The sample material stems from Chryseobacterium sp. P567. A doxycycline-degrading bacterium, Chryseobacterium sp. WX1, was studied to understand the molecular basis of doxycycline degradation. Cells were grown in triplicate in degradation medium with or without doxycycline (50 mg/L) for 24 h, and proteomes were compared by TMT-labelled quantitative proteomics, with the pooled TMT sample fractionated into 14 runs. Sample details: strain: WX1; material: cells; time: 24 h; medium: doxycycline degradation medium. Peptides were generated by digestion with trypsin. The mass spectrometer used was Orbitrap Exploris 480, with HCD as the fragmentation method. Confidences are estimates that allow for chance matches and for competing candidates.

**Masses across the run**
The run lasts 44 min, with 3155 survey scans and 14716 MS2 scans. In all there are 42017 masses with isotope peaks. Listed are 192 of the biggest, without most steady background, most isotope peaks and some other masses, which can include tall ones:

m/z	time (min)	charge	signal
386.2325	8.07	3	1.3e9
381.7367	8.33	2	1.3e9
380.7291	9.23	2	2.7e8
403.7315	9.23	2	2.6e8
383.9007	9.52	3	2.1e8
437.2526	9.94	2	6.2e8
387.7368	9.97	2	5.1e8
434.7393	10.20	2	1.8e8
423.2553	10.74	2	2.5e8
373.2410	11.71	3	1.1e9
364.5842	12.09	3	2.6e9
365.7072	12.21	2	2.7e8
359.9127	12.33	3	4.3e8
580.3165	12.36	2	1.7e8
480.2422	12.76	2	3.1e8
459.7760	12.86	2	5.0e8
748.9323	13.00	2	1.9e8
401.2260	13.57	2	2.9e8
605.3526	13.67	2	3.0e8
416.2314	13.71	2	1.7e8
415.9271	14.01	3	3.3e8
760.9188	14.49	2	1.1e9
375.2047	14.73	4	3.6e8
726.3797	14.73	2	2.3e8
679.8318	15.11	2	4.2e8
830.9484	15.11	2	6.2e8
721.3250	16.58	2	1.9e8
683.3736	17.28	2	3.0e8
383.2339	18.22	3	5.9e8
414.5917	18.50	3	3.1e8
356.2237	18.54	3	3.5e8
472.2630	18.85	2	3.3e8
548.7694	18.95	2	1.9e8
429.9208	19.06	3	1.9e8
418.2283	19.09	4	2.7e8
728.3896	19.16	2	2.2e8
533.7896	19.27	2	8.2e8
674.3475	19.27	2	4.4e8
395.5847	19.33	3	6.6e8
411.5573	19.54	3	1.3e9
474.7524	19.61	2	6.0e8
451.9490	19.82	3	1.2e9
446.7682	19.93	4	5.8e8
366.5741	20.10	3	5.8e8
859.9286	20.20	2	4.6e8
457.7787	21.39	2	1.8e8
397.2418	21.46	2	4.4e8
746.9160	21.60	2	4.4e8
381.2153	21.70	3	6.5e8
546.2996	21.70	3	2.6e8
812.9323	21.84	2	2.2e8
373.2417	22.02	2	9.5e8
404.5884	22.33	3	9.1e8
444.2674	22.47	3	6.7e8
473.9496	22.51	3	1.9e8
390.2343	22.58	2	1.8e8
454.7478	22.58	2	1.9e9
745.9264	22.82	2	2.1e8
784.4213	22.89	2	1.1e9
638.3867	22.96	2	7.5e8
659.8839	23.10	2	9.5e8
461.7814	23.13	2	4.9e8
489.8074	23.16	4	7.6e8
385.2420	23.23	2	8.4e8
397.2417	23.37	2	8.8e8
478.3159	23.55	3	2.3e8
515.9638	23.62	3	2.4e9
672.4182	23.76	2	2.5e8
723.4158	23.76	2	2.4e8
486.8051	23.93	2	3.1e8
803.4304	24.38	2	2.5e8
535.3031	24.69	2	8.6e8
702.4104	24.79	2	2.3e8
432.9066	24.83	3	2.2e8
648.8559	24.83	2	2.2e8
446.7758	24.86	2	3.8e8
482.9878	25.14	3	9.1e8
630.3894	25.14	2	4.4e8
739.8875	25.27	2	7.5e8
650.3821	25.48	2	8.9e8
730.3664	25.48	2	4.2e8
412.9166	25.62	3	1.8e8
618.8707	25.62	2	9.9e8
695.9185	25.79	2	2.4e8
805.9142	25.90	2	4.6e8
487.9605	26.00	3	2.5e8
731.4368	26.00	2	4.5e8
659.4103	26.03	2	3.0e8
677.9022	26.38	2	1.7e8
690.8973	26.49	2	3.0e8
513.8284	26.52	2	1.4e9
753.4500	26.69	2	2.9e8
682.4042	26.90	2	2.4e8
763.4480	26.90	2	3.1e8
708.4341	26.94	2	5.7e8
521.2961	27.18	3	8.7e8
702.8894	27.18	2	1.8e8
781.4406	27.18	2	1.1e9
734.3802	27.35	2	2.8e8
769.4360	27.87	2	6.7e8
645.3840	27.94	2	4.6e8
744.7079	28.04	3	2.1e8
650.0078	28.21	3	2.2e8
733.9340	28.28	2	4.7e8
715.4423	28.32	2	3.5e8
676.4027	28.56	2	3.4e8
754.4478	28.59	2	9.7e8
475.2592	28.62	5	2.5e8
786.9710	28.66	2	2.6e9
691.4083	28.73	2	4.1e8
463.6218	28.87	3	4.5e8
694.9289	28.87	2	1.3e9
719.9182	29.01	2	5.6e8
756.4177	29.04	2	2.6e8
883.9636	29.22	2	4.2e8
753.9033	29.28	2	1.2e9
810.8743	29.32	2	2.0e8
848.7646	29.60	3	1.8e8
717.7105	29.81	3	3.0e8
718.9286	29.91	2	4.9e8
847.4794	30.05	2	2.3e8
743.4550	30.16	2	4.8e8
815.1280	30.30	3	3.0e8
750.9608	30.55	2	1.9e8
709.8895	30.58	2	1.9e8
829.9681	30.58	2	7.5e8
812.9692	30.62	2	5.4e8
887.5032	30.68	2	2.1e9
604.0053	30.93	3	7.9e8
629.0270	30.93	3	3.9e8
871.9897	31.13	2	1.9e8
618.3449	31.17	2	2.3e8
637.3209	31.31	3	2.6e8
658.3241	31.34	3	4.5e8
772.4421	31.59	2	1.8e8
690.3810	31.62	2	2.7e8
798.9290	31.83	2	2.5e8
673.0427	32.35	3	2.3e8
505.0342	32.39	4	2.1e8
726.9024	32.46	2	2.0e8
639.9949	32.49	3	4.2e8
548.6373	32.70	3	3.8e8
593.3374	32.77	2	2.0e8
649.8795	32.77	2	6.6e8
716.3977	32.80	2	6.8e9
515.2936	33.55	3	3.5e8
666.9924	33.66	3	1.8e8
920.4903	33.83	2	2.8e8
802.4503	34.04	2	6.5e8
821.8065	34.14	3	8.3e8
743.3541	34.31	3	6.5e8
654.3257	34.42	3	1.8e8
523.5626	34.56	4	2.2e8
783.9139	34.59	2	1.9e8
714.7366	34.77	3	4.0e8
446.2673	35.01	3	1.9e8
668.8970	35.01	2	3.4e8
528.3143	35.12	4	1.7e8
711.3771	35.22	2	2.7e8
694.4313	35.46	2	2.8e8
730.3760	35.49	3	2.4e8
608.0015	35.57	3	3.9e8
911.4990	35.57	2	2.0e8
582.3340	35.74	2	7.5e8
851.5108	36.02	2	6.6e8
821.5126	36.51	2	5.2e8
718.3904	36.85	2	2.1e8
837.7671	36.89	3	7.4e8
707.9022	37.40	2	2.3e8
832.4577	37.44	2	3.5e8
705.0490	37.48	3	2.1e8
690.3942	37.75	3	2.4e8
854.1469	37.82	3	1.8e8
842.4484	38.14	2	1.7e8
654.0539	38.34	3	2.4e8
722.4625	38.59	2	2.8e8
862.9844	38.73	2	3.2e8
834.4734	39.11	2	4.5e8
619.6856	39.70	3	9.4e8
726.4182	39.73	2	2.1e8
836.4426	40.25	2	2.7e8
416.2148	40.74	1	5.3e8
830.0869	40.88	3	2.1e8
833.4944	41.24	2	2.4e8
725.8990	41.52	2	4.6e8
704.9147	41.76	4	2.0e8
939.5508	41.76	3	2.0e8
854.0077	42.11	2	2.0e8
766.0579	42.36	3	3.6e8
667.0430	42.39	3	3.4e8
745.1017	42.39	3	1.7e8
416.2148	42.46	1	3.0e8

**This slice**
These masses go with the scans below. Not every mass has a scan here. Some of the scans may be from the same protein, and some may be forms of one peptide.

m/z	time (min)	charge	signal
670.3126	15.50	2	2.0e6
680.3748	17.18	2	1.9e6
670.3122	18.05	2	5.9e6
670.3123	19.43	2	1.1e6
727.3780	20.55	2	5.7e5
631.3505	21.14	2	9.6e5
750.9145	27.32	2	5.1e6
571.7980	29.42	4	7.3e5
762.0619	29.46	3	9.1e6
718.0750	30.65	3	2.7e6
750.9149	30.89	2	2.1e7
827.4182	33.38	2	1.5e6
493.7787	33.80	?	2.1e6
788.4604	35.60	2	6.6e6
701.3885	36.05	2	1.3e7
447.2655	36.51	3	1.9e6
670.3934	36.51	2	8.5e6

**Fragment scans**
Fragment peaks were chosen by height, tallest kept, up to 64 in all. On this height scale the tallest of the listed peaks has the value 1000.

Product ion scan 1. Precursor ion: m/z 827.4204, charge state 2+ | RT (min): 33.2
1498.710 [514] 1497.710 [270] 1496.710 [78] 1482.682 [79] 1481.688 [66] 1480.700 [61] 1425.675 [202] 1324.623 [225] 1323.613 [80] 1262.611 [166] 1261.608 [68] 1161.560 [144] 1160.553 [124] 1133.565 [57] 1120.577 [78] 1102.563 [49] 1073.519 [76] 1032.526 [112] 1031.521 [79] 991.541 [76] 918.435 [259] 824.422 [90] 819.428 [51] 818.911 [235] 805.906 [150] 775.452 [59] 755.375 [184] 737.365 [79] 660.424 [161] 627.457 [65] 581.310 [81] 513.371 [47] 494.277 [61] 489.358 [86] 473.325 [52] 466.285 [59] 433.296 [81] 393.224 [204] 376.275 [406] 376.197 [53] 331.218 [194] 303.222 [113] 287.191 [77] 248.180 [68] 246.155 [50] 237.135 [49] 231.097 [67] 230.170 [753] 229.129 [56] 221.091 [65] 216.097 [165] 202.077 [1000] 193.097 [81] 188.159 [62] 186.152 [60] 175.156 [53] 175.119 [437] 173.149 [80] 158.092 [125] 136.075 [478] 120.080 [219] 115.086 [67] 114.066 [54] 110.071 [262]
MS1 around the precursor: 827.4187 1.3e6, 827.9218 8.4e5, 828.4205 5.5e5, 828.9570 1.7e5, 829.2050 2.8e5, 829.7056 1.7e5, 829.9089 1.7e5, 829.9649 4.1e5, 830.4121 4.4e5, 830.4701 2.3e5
Putative IDs: {"(+229.16)-TYSSSYLTEFAR": "very strong"}
From: Uncharacterized protein (EU348_01425, A0A411DHM2, Chryseobacterium indologenes)
Assignments: 120.080 is F immonium, 136.075 is Y immonium, 158.092 is y1-NH3, 175.119 is y1, 229.129 is y2-NH3, 230.170 is tag ion, 246.155 is y2, 303.222 is a1, 331.218 is b1, 376.197 is y3-NH3, 393.224 is y3, 466.285 is a2, 494.277 is b2, 581.310 is b3, 737.365 is b5-H2O, 755.375 is b5, 918.435 is b6, 1031.521 is b7, 1073.519 is y9, 1160.553 is y10, 1161.560 is y10 isotope, 1261.608 is b9, 1323.613 is y11

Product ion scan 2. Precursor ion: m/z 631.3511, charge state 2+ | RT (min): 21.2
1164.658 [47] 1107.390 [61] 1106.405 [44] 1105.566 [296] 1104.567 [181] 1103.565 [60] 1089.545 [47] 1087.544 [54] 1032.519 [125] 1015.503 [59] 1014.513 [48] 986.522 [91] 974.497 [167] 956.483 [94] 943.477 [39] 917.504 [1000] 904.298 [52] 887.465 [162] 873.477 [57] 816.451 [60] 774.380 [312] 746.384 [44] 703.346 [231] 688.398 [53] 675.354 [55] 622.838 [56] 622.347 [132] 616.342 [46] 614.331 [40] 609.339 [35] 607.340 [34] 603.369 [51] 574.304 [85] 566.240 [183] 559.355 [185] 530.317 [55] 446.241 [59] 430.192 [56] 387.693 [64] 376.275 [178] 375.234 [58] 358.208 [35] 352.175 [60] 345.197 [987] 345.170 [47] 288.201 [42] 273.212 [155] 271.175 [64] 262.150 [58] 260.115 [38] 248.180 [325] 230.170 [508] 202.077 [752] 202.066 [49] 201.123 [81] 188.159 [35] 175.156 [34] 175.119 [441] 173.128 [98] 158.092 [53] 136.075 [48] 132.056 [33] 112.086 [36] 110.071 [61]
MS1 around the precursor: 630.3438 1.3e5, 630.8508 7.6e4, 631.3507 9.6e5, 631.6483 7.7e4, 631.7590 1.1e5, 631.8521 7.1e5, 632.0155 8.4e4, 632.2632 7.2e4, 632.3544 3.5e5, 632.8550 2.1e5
Putative IDs: {"(+229.16)-N(+0.98)TQEAISIR": "very strong"}
From: NADH:ubiquinone reductase (non-electrogenic) (EU348_06520, A0A411DKG1, Chryseobacterium indologenes)
Assignments: 112.086 is R-NH3 immonium, 158.092 is y1-NH3, 173.128 is internal-IS-CO, 175.119 is y1, 201.123 is internal-IS, 230.170 is tag ion, 271.175 is y2-NH3, 288.201 is y2, 345.197 is b1, 358.208 is y3-NH3, 375.234 is y3, 430.192 is internal-TQEA, 446.241 is b2, 559.355 is y5, 574.304 is b3, 622.347 is parent-H2O++, 622.838 is parent-NH3++, 675.354 is a4, 688.398 is y6, 703.346 is b4, 746.384 is a5, 774.380 is b5, 816.451 is y7, 887.465 is b6, 917.504 is y8, 956.483 is b7-H2O, 974.497 is b7

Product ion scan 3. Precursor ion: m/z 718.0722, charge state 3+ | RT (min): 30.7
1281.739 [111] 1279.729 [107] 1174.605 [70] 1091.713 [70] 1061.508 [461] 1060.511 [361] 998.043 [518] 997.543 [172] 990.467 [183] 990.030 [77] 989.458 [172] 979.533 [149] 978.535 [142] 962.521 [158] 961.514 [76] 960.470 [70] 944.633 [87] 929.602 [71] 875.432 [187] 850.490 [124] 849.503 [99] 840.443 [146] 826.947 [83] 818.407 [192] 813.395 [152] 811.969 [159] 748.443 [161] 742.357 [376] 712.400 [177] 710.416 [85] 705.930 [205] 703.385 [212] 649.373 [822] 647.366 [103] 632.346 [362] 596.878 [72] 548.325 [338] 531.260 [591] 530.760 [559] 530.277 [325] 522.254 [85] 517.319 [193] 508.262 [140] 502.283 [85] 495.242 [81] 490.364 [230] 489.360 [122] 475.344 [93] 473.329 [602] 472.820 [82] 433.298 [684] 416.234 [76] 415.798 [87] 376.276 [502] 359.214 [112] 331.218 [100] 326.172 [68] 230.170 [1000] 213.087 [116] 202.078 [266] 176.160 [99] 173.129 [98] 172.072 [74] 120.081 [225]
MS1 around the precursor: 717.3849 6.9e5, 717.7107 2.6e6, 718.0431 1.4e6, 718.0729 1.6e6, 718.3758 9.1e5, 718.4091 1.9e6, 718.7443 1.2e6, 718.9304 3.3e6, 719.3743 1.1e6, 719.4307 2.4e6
Putative IDs: {"(+229.16)-EGNPDAFTFNK(+229.16)PK(+229.16)": "very strong"}
From: a variant or close relative of tRNA N6-adenosine threonylcarbamoyltransferase (tsaD, A0A411DQ16, Chryseobacterium indologenes)
Assignments: 120.081 is F immonium, 230.170 is tag ion, 331.218 is a1, 359.214 is b1, 376.276 is y1, 415.798 is y3++, 416.234 is b2, 472.820 is y4++, 473.329 is y2, 502.283 is a3, 530.277 is b3, 596.878 is y6++, 705.930 is y8++, 712.400 is parent-NH3+++, 742.357 is b5, 811.969 is y10++, 813.395 is b6, 840.443 is b11++, 944.633 is y4, 960.470 is b7, 1061.508 is b8

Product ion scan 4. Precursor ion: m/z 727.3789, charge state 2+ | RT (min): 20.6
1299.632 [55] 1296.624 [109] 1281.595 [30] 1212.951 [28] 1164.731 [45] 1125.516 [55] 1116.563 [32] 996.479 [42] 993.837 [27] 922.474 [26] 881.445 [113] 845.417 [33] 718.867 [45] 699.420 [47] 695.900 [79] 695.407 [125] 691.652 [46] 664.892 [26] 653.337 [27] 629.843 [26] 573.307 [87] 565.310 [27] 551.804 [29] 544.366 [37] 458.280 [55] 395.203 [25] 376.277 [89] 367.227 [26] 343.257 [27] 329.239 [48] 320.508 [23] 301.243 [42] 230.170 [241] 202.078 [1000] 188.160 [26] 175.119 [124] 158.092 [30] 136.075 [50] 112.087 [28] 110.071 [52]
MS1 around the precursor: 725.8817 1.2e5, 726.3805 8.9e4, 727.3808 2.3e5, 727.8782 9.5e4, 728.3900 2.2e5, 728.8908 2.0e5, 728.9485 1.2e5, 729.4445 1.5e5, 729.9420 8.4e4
Putative IDs: {"(+229.16)-VEN(+0.98)GNTITGYR": "very strong"}
From: Glycoside hydrolase family 92 protein (EU348_19895, A0A411DSH4, Chryseobacterium indologenes)
Assignments: 112.087 is R-NH3 immonium, 136.075 is Y immonium, 158.092 is y1-NH3, 175.119 is y1, 230.170 is tag ion, 301.243 is a1, 329.239 is b1, 395.203 is y3, 458.280 is b2, 573.307 is b3, 718.867 is parent-NH3++, 845.417 is b6, 881.445 is y8, 996.479 is y9, 1116.563 is b9, 1125.516 is y10

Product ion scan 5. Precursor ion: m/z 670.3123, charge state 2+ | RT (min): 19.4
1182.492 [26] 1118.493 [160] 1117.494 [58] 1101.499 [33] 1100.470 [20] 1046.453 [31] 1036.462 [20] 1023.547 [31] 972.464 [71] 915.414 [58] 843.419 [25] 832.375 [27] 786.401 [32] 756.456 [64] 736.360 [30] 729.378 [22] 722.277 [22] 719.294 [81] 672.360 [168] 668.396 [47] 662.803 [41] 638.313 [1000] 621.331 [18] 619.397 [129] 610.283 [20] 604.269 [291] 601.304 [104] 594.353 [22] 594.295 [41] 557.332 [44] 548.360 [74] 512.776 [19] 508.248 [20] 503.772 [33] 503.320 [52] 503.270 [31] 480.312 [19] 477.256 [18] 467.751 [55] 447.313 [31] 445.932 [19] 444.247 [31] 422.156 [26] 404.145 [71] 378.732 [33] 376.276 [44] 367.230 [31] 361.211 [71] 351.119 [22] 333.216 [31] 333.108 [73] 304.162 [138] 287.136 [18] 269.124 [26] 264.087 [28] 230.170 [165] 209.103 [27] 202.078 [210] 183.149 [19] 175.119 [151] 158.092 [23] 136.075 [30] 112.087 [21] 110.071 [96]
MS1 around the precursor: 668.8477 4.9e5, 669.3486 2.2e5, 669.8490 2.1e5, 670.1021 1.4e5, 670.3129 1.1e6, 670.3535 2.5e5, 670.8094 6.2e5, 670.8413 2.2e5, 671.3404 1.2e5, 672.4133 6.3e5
Putative IDs: {"(+229.16)-MM(+15.99)IN(+0.98)GNEER": "strong"}
From: 2Fe-2S iron-sulfur cluster binding domain-containing protein (EU348_20020, A0A411DSN3, Chryseobacterium indologenes)
Assignments: 112.087 is R-NH3 immonium, 158.092 is y1-NH3, 175.119 is y1, 230.170 is tag ion, 287.136 is y2-NH3, 304.162 is y2, 333.216 is a1, 361.211 is b1, 444.247 is b2-CH4SO, 508.248 is b2, 557.332 is b3-CH4SO, 604.269 is y5, 621.331 is b3, 638.313 is parent-CH4SO++, 672.360 is b4-CH4SO, 719.294 is y6, 729.378 is b5-CH4SO, 736.360 is b4, 832.375 is y7, 843.419 is b6-CH4SO, 915.414 is y8-CH4SO, 972.464 is b7-CH4SO, 1036.462 is b7

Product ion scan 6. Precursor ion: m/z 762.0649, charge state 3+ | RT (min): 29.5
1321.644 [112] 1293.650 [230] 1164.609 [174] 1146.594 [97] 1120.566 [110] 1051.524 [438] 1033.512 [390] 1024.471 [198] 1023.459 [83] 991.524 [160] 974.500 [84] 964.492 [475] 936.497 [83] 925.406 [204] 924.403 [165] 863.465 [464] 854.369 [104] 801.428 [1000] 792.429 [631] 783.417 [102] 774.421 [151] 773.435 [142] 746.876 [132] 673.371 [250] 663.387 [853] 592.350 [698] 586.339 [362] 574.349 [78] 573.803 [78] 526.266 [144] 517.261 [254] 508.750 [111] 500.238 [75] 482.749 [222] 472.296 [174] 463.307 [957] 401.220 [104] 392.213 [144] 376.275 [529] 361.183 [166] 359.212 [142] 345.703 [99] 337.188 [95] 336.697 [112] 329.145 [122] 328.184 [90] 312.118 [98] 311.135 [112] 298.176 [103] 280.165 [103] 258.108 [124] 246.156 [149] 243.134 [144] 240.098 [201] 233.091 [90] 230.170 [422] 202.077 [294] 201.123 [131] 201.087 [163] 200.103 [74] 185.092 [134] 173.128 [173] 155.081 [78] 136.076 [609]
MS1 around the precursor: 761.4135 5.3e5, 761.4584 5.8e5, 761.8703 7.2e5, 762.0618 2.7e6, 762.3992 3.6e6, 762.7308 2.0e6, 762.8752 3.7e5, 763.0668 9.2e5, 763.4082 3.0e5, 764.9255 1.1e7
Putative IDs: {"(+229.16)-EINSQYSLEQAEAESK(+229.16)": "very strong"}
From: Lipopolysaccharide export system ATP-binding protein LptB (lptB, A0A411DJI5, Chryseobacterium indologenes)
Assignments: 136.076 is Y immonium, 173.128 is internal-SL-CO, 200.103 is internal-QA, 201.087 is internal-AE, 201.123 is internal-SL, 230.170 is tag ion, 240.098 is internal-EQ-H2O, 243.134 is internal-LE, 258.108 is internal-EQ, 311.135 is internal-EQA-H2O, 329.145 is internal-EQA, 359.212 is b1, 376.275 is y1, 463.307 is y2, 472.296 is b2, 586.339 is b3, 592.350 is y3, 663.387 is y4, 673.371 is b4, 773.435 is a5, 774.421 is y5-H2O, 783.417 is b5-H2O, 792.429 is y5, 801.428 is b5, 863.465 is y6, 936.497 is a6, 964.492 is b6, 974.500 is y7-NH3, 991.524 is y7, 1033.512 is b7-H2O, 1051.524 is b7, 1120.566 is y8, 1146.594 is b8-H2O, 1164.609 is b8, 1293.650 is b9

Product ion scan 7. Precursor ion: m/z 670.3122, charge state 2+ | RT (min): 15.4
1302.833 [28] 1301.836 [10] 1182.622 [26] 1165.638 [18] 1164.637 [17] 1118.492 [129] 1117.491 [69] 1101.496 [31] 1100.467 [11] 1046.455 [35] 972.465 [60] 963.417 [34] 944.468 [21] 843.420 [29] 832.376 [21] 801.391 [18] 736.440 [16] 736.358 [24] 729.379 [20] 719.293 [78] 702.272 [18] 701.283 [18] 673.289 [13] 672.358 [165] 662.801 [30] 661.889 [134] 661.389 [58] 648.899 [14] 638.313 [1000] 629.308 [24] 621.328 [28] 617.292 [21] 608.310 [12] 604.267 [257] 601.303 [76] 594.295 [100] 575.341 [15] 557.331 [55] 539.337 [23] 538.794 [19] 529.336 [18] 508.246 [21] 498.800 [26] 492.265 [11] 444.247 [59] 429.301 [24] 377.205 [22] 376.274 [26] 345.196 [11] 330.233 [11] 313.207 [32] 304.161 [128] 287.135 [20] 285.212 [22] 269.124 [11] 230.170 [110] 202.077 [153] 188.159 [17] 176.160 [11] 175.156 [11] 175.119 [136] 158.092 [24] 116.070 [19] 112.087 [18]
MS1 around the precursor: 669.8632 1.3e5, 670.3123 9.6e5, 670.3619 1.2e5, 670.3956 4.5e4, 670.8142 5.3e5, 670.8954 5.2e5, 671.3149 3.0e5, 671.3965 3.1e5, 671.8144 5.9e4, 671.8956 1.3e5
Same precursor as scan 5, but 4 min earlier. A modification may sit on another residue here, which would move the fragments between the two sites. The peaks in common include that scan's b2, b3, b4, y1, y2, y5, y6 and y7.
Putative IDs: {"(+229.16)-M(+15.99)MIN(+0.98)GNEER": "very strong"}
From: 2Fe-2S iron-sulfur cluster binding domain-containing protein (EU348_20020, A0A411DSN3, Chryseobacterium indologenes)
Assignments: 112.087 is R-NH3 immonium, 158.092 is y1-NH3, 175.119 is y1, 230.170 is tag ion, 287.135 is y2-NH3, 304.161 is y2, 377.205 is b1, 444.247 is b2-CH4SO, 508.246 is b2, 557.331 is b3-CH4SO, 604.267 is y5, 621.328 is b3, 638.313 is parent-CH4SO++, 672.358 is b4-CH4SO, 701.283 is y6-H2O, 702.272 is y6-NH3, 719.293 is y6, 729.379 is b5-CH4SO, 736.358 is b4, 832.376 is y7, 843.420 is b6-CH4SO, 963.417 is y8, 972.465 is b7-CH4SO

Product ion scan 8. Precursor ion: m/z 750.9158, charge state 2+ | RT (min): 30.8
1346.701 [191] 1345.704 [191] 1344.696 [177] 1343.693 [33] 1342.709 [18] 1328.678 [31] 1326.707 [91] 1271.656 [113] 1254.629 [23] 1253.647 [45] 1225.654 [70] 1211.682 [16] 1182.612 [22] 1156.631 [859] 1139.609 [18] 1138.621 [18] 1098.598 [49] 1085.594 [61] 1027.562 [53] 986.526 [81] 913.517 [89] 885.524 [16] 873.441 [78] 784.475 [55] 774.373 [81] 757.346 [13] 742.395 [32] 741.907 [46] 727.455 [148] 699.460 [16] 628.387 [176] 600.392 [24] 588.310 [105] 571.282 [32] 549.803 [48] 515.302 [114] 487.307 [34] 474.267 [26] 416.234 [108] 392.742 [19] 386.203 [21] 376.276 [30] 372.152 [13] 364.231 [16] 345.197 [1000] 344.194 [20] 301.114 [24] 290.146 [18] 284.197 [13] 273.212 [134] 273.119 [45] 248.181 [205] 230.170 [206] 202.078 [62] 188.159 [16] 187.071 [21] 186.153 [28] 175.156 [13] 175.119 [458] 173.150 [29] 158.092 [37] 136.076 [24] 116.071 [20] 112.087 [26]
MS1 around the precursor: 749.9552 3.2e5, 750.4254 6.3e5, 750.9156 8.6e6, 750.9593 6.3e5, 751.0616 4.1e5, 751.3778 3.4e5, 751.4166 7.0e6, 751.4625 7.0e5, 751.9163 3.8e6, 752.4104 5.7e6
Putative IDs: {"(+229.16)-N(+0.98)AVLVGENALDR": "very strong"}
From: 4-hydroxyproline epimerase (EG352_03670, A0AAD0YRH1, Chryseobacterium indologenes)
Assignments: 112.087 is R-NH3 immonium, 158.092 is y1-NH3, 175.119 is y1, 187.071 is internal-GE, 230.170 is tag ion, 273.119 is y2-NH3, 284.197 is internal-AVL, 290.146 is y2, 301.114 is internal-GEN, 345.197 is b1, 372.152 is internal-GENA, 386.203 is y3-NH3, 416.234 is b2, 474.267 is y4, 487.307 is a3, 515.302 is b3, 571.282 is y5-NH3, 588.310 is y5, 600.392 is a4, 628.387 is b4, 699.460 is a5, 727.455 is b5, 741.907 is parent-H2O++, 742.395 is parent-NH3++, 757.346 is y7-NH3, 774.373 is y7, 784.475 is b6, 873.441 is y8, 885.524 is a7, 913.517 is b7, 986.526 is y9, 1027.562 is b8, 1085.594 is y10, 1098.598 is b9, 1138.621 is y11-H2O, 1139.609 is y11-NH3, 1156.631 is y11, 1211.682 is b10, 1326.707 is b11

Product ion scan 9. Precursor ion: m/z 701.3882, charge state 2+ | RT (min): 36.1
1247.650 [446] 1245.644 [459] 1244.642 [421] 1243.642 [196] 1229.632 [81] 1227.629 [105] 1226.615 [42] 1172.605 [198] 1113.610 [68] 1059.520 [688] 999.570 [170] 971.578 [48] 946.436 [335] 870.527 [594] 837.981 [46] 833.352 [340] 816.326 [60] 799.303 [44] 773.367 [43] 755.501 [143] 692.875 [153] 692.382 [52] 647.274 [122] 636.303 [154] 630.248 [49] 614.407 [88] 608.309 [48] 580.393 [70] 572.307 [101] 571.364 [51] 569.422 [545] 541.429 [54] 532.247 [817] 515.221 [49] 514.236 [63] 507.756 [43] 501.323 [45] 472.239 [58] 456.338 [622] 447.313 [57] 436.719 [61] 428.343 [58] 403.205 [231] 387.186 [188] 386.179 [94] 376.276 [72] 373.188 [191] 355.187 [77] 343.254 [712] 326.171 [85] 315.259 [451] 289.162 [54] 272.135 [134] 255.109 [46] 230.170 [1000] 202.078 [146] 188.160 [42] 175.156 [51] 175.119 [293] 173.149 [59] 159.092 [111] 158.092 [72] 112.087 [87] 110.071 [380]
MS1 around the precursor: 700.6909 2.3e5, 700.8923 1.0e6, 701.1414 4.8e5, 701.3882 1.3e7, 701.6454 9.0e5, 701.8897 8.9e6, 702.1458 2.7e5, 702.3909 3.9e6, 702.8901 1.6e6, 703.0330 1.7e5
Putative IDs: {"(+229.16)-ILIWDENNR": "very strong"}
From: N-acetyltransferase (EG352_06340, A0AAD1DVP0, Chryseobacterium indologenes)
Assignments: 112.087 is R-NH3 immonium, 158.092 is y1-NH3, 159.092 is W immonium, 175.119 is y1, 230.170 is tag ion, 272.135 is y2-NH3, 289.162 is y2, 315.259 is a1, 343.254 is b1, 386.179 is y3-NH3, 403.205 is y3, 428.343 is a2, 456.338 is b2, 514.236 is y4-H2O, 515.221 is y4-NH3, 532.247 is y4, 541.429 is a3, 569.422 is b3, 630.248 is y5-NH3, 647.274 is y5, 692.382 is parent-H2O++, 692.875 is parent-NH3++, 755.501 is b4, 816.326 is y6-NH3, 833.352 is y6, 870.527 is b5, 946.436 is y7, 971.578 is a6, 999.570 is b6, 1059.520 is y8, 1113.610 is b7

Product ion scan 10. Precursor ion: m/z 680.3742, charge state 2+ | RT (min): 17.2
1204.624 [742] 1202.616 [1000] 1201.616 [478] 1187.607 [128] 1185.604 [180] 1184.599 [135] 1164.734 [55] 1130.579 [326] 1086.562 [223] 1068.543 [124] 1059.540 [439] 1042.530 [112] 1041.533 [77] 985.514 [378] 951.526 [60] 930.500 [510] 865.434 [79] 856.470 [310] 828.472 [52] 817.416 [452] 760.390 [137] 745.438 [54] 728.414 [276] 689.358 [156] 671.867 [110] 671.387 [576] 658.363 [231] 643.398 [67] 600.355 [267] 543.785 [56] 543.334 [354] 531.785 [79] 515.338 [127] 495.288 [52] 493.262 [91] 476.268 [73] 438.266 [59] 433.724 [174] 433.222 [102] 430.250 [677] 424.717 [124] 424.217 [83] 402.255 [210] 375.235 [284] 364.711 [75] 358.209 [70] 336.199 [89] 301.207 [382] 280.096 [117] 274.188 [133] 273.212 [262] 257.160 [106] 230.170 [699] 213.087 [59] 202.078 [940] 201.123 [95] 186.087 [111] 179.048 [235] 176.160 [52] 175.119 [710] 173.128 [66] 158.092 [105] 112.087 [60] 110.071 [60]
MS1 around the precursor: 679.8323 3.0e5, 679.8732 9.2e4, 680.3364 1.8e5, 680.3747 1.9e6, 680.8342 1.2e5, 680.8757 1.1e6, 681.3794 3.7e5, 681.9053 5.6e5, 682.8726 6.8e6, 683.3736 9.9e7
Putative IDs: {"(+229.16)-AEIGAGQETVR": "very strong"}
From: TonB-dependent receptor (EU348_16360, A0A411DQR5, Chryseobacterium indologenes)
Assignments: 112.087 is R-NH3 immonium, 158.092 is y1-NH3, 173.128 is internal-TV-CO, 175.119 is y1, 186.087 is internal-GQ, 201.123 is internal-TV, 230.170 is tag ion, 257.160 is y2-NH3, 273.212 is a1, 274.188 is y2, 301.207 is b1, 358.209 is y3-NH3, 375.235 is y3, 402.255 is a2, 430.250 is b2, 515.338 is a3, 543.334 is b3, 600.355 is b4, 643.398 is a5, 671.387 is b5, 671.867 is parent-NH3++, 689.358 is y6, 728.414 is b6, 760.390 is y7, 817.416 is y8, 828.472 is a7, 856.470 is b7, 930.500 is y9, 985.514 is b8, 1041.533 is y10-H2O, 1059.540 is y10, 1068.543 is b9-H2O, 1086.562 is b9

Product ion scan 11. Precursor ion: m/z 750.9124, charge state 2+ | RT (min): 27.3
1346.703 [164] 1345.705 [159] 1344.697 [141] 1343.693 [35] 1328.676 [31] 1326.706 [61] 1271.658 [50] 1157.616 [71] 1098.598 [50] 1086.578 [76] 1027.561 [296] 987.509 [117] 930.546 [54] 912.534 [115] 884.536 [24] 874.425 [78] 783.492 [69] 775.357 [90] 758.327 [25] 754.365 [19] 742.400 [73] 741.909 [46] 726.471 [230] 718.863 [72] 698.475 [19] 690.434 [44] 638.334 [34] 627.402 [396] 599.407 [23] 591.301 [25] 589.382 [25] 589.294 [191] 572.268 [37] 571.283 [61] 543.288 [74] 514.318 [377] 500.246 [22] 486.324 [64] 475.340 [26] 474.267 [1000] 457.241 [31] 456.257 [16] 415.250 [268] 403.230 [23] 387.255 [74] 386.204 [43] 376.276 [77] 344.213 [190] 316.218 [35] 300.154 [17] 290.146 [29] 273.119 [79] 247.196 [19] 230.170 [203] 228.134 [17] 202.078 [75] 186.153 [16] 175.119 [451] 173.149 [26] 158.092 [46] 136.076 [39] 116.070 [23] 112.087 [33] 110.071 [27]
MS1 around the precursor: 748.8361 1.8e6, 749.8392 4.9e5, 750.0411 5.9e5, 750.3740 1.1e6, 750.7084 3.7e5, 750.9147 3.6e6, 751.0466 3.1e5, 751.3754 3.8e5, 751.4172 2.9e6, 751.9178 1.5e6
The same precursor as scan 8, but 4 min earlier. A modification may sit on another residue here, which would move the fragments between the two sites. Shared peaks include scan 8's b8, b9, b11, y1, y2 and y4.
Putative IDs: {"(+229.16)-NAVLVGEN(+0.98)ALDR": "very strong"}
From: 4-hydroxyproline epimerase (EG352_03670, A0AAD0YRH1, Chryseobacterium indologenes)
Assignments: 112.087 is R-NH3 immonium, 158.092 is y1-NH3, 175.119 is y1, 230.170 is tag ion, 273.119 is y2-NH3, 290.146 is y2, 300.154 is internal-N(+0.98)AL, 316.218 is a1, 344.213 is b1, 386.204 is y3-NH3, 387.255 is a2, 403.230 is y3, 415.250 is b2, 456.257 is y4-H2O, 457.241 is y4-NH3, 474.267 is y4, 486.324 is a3, 514.318 is b3, 571.283 is y5-H2O, 572.268 is y5-NH3, 589.294 is y5, 599.407 is a4, 627.402 is b4, 698.475 is a5, 726.471 is b5, 741.909 is parent-H2O++, 742.400 is parent-NH3++, 758.327 is y7-NH3, 775.357 is y7, 783.492 is b6, 874.425 is y8, 884.536 is a7, 912.534 is b7, 987.509 is y9, 1027.561 is b8, 1086.578 is y10, 1098.598 is b9, 1157.616 is y11, 1326.706 is b11

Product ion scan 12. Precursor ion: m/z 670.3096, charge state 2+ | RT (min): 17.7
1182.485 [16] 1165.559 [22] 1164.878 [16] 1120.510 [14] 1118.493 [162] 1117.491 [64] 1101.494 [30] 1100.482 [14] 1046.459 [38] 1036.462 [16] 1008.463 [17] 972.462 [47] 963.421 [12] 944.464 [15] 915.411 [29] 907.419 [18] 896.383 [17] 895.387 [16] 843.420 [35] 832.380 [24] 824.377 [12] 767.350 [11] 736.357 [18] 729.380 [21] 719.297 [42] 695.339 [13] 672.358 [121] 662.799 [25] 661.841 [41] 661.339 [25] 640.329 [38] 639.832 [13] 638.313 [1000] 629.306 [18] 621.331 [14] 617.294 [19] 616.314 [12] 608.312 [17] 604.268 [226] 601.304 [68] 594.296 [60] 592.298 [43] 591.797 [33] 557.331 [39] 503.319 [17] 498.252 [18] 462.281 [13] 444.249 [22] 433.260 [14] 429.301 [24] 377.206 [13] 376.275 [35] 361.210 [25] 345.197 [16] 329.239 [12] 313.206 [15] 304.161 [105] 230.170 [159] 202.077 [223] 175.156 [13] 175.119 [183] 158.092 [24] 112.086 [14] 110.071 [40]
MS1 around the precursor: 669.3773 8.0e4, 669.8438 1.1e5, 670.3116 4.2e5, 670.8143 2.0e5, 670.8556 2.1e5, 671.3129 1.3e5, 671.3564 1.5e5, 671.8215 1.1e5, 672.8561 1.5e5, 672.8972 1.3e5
Same precursor as scan 7, but 2 min later. Shared peaks include that scan's b3, b4, y1, y2, y5, y6, y7 and y8.
Putative IDs: {"(+229.16)-M(+15.99)MIN(+0.98)GNEER": "strong"}
From: 2Fe-2S iron-sulfur cluster binding domain-containing protein (EU348_20020, A0A411DSN3, Chryseobacterium indologenes)
Assignments: 112.086 is R-NH3 immonium, 158.092 is y1-NH3, 175.119 is y1, 230.170 is tag ion, 304.161 is y2, 377.206 is b1, 444.249 is b2-CH4SO, 557.331 is b3-CH4SO, 604.268 is y5, 621.331 is b3, 638.313 is parent-CH4SO++, 672.358 is b4-CH4SO, 719.297 is y6, 729.380 is b5-CH4SO, 736.357 is b4, 832.380 is y7, 843.420 is b6-CH4SO, 907.419 is b6, 963.421 is y8, 972.462 is b7-CH4SO, 1008.463 is a7, 1036.462 is b7

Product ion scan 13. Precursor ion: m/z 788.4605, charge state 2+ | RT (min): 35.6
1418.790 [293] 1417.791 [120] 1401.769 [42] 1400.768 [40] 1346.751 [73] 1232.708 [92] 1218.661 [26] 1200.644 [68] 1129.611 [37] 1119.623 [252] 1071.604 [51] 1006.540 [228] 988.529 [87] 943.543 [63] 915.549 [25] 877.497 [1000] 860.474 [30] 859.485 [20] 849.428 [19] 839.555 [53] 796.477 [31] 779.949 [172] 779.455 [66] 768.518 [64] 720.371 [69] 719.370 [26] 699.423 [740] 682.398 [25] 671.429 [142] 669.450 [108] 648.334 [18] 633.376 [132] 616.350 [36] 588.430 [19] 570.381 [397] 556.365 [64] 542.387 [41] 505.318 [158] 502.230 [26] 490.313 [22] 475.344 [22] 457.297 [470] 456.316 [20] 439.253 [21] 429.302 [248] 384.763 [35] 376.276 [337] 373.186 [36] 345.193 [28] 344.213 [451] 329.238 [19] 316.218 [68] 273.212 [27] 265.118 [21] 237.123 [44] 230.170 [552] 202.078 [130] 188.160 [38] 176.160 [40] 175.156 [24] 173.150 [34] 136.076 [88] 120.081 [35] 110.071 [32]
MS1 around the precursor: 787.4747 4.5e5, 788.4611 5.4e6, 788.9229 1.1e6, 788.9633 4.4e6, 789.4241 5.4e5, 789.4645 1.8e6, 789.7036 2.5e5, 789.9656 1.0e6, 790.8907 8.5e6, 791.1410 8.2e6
Putative IDs: {"(+229.16)-NILEPFQEK(+229.16)": "very strong"}
From: DNA recombination protein RmuC (EU348_12435, A0A411DNS2, Chryseobacterium indologenes)
Assignments: 120.081 is F immonium, 230.170 is tag ion, 316.218 is a1, 344.213 is b1, 373.186 is internal-PFQ, 376.276 is y1, 429.302 is a2, 439.253 is y5++, 457.297 is b2, 502.230 is internal-EPFQ, 505.318 is y2, 542.387 is a3, 570.381 is b3, 616.350 is y3-NH3, 633.376 is y3, 671.429 is a4, 682.398 is b4-NH3, 699.423 is b4, 779.455 is parent-H2O++, 779.949 is parent-NH3++, 796.477 is b5, 859.485 is y5-H2O, 860.474 is y5-NH3, 877.497 is y5, 915.549 is a6, 943.543 is b6, 988.529 is y6-H2O, 1006.540 is y6, 1071.604 is b7, 1119.623 is y7, 1200.644 is b8, 1232.708 is y8

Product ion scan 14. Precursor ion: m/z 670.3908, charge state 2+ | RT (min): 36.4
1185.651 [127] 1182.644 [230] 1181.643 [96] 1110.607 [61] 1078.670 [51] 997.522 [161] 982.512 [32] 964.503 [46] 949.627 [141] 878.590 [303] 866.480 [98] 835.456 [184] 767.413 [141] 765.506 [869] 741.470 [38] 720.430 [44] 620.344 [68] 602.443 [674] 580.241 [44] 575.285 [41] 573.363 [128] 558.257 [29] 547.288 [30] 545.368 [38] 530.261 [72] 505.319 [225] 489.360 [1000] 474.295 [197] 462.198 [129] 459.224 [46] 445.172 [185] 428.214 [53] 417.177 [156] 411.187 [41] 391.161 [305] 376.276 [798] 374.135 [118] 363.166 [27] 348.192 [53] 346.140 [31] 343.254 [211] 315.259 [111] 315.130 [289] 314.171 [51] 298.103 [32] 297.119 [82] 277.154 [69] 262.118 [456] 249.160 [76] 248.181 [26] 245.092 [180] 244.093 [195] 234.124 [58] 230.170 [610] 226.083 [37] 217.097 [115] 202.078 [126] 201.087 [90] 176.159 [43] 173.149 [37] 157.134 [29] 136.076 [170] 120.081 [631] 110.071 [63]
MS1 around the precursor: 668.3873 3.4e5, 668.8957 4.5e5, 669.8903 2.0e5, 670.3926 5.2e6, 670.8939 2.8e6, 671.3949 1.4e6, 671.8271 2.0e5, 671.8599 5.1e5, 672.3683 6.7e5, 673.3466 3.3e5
Putative IDs: {"(+229.16)-LMVFDEK(+229.16)": "very strong"}
From: TonB-dependent receptor (EU348_16360, A0A411DQR5, Chryseobacterium indologenes)
Assignments: 120.081 is F immonium, 230.170 is tag ion, 315.259 is a1, 343.254 is b1, 376.276 is y1, 474.295 is b2, 505.319 is y2, 545.368 is a3, 573.363 is b3, 620.344 is y3, 720.430 is b4, 767.413 is y4, 835.456 is b5, 866.480 is y5, 964.503 is b6, 997.522 is y6

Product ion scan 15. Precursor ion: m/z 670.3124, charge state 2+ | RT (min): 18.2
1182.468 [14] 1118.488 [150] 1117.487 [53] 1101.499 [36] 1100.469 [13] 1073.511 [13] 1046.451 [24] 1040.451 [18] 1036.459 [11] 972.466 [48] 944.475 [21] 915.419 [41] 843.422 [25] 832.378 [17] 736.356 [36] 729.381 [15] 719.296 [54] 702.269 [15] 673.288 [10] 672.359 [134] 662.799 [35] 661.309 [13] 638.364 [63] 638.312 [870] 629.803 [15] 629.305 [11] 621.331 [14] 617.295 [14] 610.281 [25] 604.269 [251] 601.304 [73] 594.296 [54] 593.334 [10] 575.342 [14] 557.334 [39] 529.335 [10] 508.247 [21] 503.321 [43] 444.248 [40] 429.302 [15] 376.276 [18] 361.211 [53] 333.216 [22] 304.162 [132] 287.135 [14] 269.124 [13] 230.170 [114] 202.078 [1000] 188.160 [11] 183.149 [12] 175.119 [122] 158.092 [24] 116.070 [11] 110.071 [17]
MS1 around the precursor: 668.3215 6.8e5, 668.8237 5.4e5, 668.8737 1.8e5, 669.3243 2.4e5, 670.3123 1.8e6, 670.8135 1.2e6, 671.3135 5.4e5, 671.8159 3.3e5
Same precursor as scan 5. The peaks in common include that scan's b3, b4, b7, y1, y2, y5, y6 and y7.
Putative IDs: {"(+229.16)-MM(+15.99)IN(+0.98)GNEER": "strong"}
From: 2Fe-2S iron-sulfur cluster binding domain-containing protein (EU348_20020, A0A411DSN3, Chryseobacterium indologenes)
Assignments: 158.092 is y1-NH3, 175.119 is y1, 230.170 is tag ion, 287.135 is y2-NH3, 304.162 is y2, 333.216 is a1, 361.211 is b1, 444.248 is b2-CH4SO, 508.247 is b2, 557.334 is b3-CH4SO, 593.334 is a3, 604.269 is y5, 621.331 is b3, 638.312 is parent-CH4SO++, 661.309 is parent-H2O++, 672.359 is b4-CH4SO, 702.269 is y6-NH3, 719.296 is y6, 729.381 is b5-CH4SO, 736.356 is b4, 832.378 is y7, 843.422 is b6-CH4SO, 915.419 is y8-CH4SO, 972.466 is b7-CH4SO, 1036.459 is b7

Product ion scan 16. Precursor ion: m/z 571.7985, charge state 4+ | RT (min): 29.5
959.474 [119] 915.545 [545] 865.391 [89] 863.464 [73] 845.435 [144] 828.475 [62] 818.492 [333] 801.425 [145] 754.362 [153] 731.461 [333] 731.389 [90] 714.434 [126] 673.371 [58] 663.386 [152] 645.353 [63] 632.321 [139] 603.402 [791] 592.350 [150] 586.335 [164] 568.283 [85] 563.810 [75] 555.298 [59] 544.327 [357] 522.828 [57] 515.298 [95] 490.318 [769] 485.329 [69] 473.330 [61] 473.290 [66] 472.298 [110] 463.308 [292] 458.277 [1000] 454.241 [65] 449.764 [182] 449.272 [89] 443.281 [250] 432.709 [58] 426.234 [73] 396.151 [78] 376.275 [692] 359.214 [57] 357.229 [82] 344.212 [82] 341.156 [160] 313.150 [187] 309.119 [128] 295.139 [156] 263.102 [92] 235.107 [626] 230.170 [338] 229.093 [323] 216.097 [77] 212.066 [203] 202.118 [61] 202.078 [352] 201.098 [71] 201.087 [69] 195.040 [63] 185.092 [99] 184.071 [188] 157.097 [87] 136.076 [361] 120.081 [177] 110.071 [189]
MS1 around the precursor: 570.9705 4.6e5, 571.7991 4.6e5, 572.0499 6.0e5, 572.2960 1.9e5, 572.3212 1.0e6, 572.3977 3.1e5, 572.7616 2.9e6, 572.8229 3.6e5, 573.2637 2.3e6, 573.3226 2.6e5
Same neutral mass as scan 6, at another charge and at about the same time. Recurring here: that scan's b3, b4, b5, y1, y2, y3, y4 and y6.
Putative IDs: {"(+229.16)-EINSQYSLEQAEAESK(+229.16)": "very strong"}
From: Lipopolysaccharide export system ATP-binding protein LptB (lptB, A0A411DJI5, Chryseobacterium indologenes)
Assignments: 136.076 is Y immonium, 230.170 is tag ion, 359.214 is b1, 376.275 is y1, 463.308 is y2, 472.298 is b2, 586.335 is b3, 592.350 is y3, 663.386 is y4, 673.371 is b4, 801.425 is b5, 863.464 is y6

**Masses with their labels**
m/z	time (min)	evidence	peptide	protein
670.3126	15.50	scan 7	(+229.16)-M(+15.99)MIN(+0.98)GNEER	2Fe-2S iron-sulfur cluster binding domain-containing protein (A0A411DSN3)
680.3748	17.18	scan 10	(+229.16)-AEIGAGQETVR	TonB-dependent receptor (A0A411DQR5)
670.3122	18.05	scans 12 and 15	(+229.16)-MM(+15.99)IN(+0.98)GNEER	2Fe-2S iron-sulfur cluster binding domain-containing protein (A0A411DSN3)
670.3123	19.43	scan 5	(+229.16)-MM(+15.99)IN(+0.98)GNEER	2Fe-2S iron-sulfur cluster binding domain-containing protein (A0A411DSN3)
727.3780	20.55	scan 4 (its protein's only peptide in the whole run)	(+229.16)-VEN(+0.98)GNTITGYR	Glycoside hydrolase family 92 protein (A0A411DSH4) (rests on one peptide)
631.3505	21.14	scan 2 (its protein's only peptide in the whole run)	(+229.16)-N(+0.98)TQEAISIR	NADH:ubiquinone reductase (non-electrogenic) (A0A411DKG1) (rests on one peptide)
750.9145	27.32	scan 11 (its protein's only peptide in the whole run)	(+229.16)-NAVLVGEN(+0.98)ALDR	4-hydroxyproline epimerase (A0AAD0YRH1) (rests on one peptide)
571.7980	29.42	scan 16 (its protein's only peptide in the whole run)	(+229.16)-EINSQYSLEQAEAESK(+229.16)	lptB (rests on one peptide)
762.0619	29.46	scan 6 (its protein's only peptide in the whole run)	(+229.16)-EINSQYSLEQAEAESK(+229.16)	lptB (rests on one peptide)
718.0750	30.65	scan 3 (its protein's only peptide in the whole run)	(+229.16)-EGNPDAFTFNK(+229.16)PK(+229.16)	a variant or close relative of tsaD (rests on one peptide)
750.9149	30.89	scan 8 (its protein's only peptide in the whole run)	(+229.16)-N(+0.98)AVLVGENALDR	4-hydroxyproline epimerase (A0AAD0YRH1) (rests on one peptide)
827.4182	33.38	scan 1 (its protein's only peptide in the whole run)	(+229.16)-TYSSSYLTEFAR	Uncharacterized protein (A0A411DHM2) (rests on one peptide)
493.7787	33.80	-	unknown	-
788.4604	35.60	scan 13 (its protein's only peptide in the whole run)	(+229.16)-NILEPFQEK(+229.16)	DNA recombination protein RmuC (A0A411DNS2) (rests on one peptide)
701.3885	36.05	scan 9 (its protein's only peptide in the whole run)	(+229.16)-ILIWDENNR	N-acetyltransferase (A0AAD1DVP0) (rests on one peptide)
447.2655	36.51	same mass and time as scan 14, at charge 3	(+229.16)-LMVFDEK(+229.16)	TonB-dependent receptor (A0A411DQR5)
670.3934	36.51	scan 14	(+229.16)-LMVFDEK(+229.16)	TonB-dependent receptor (A0A411DQR5)

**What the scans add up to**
- Scans 10 and 14: 2 peptides of TonB-dependent receptor (EU348_16360, A0A411DQR5, Chryseobacterium indologenes). These scans cover residues 25-35 and 349-355 of its 475 residues.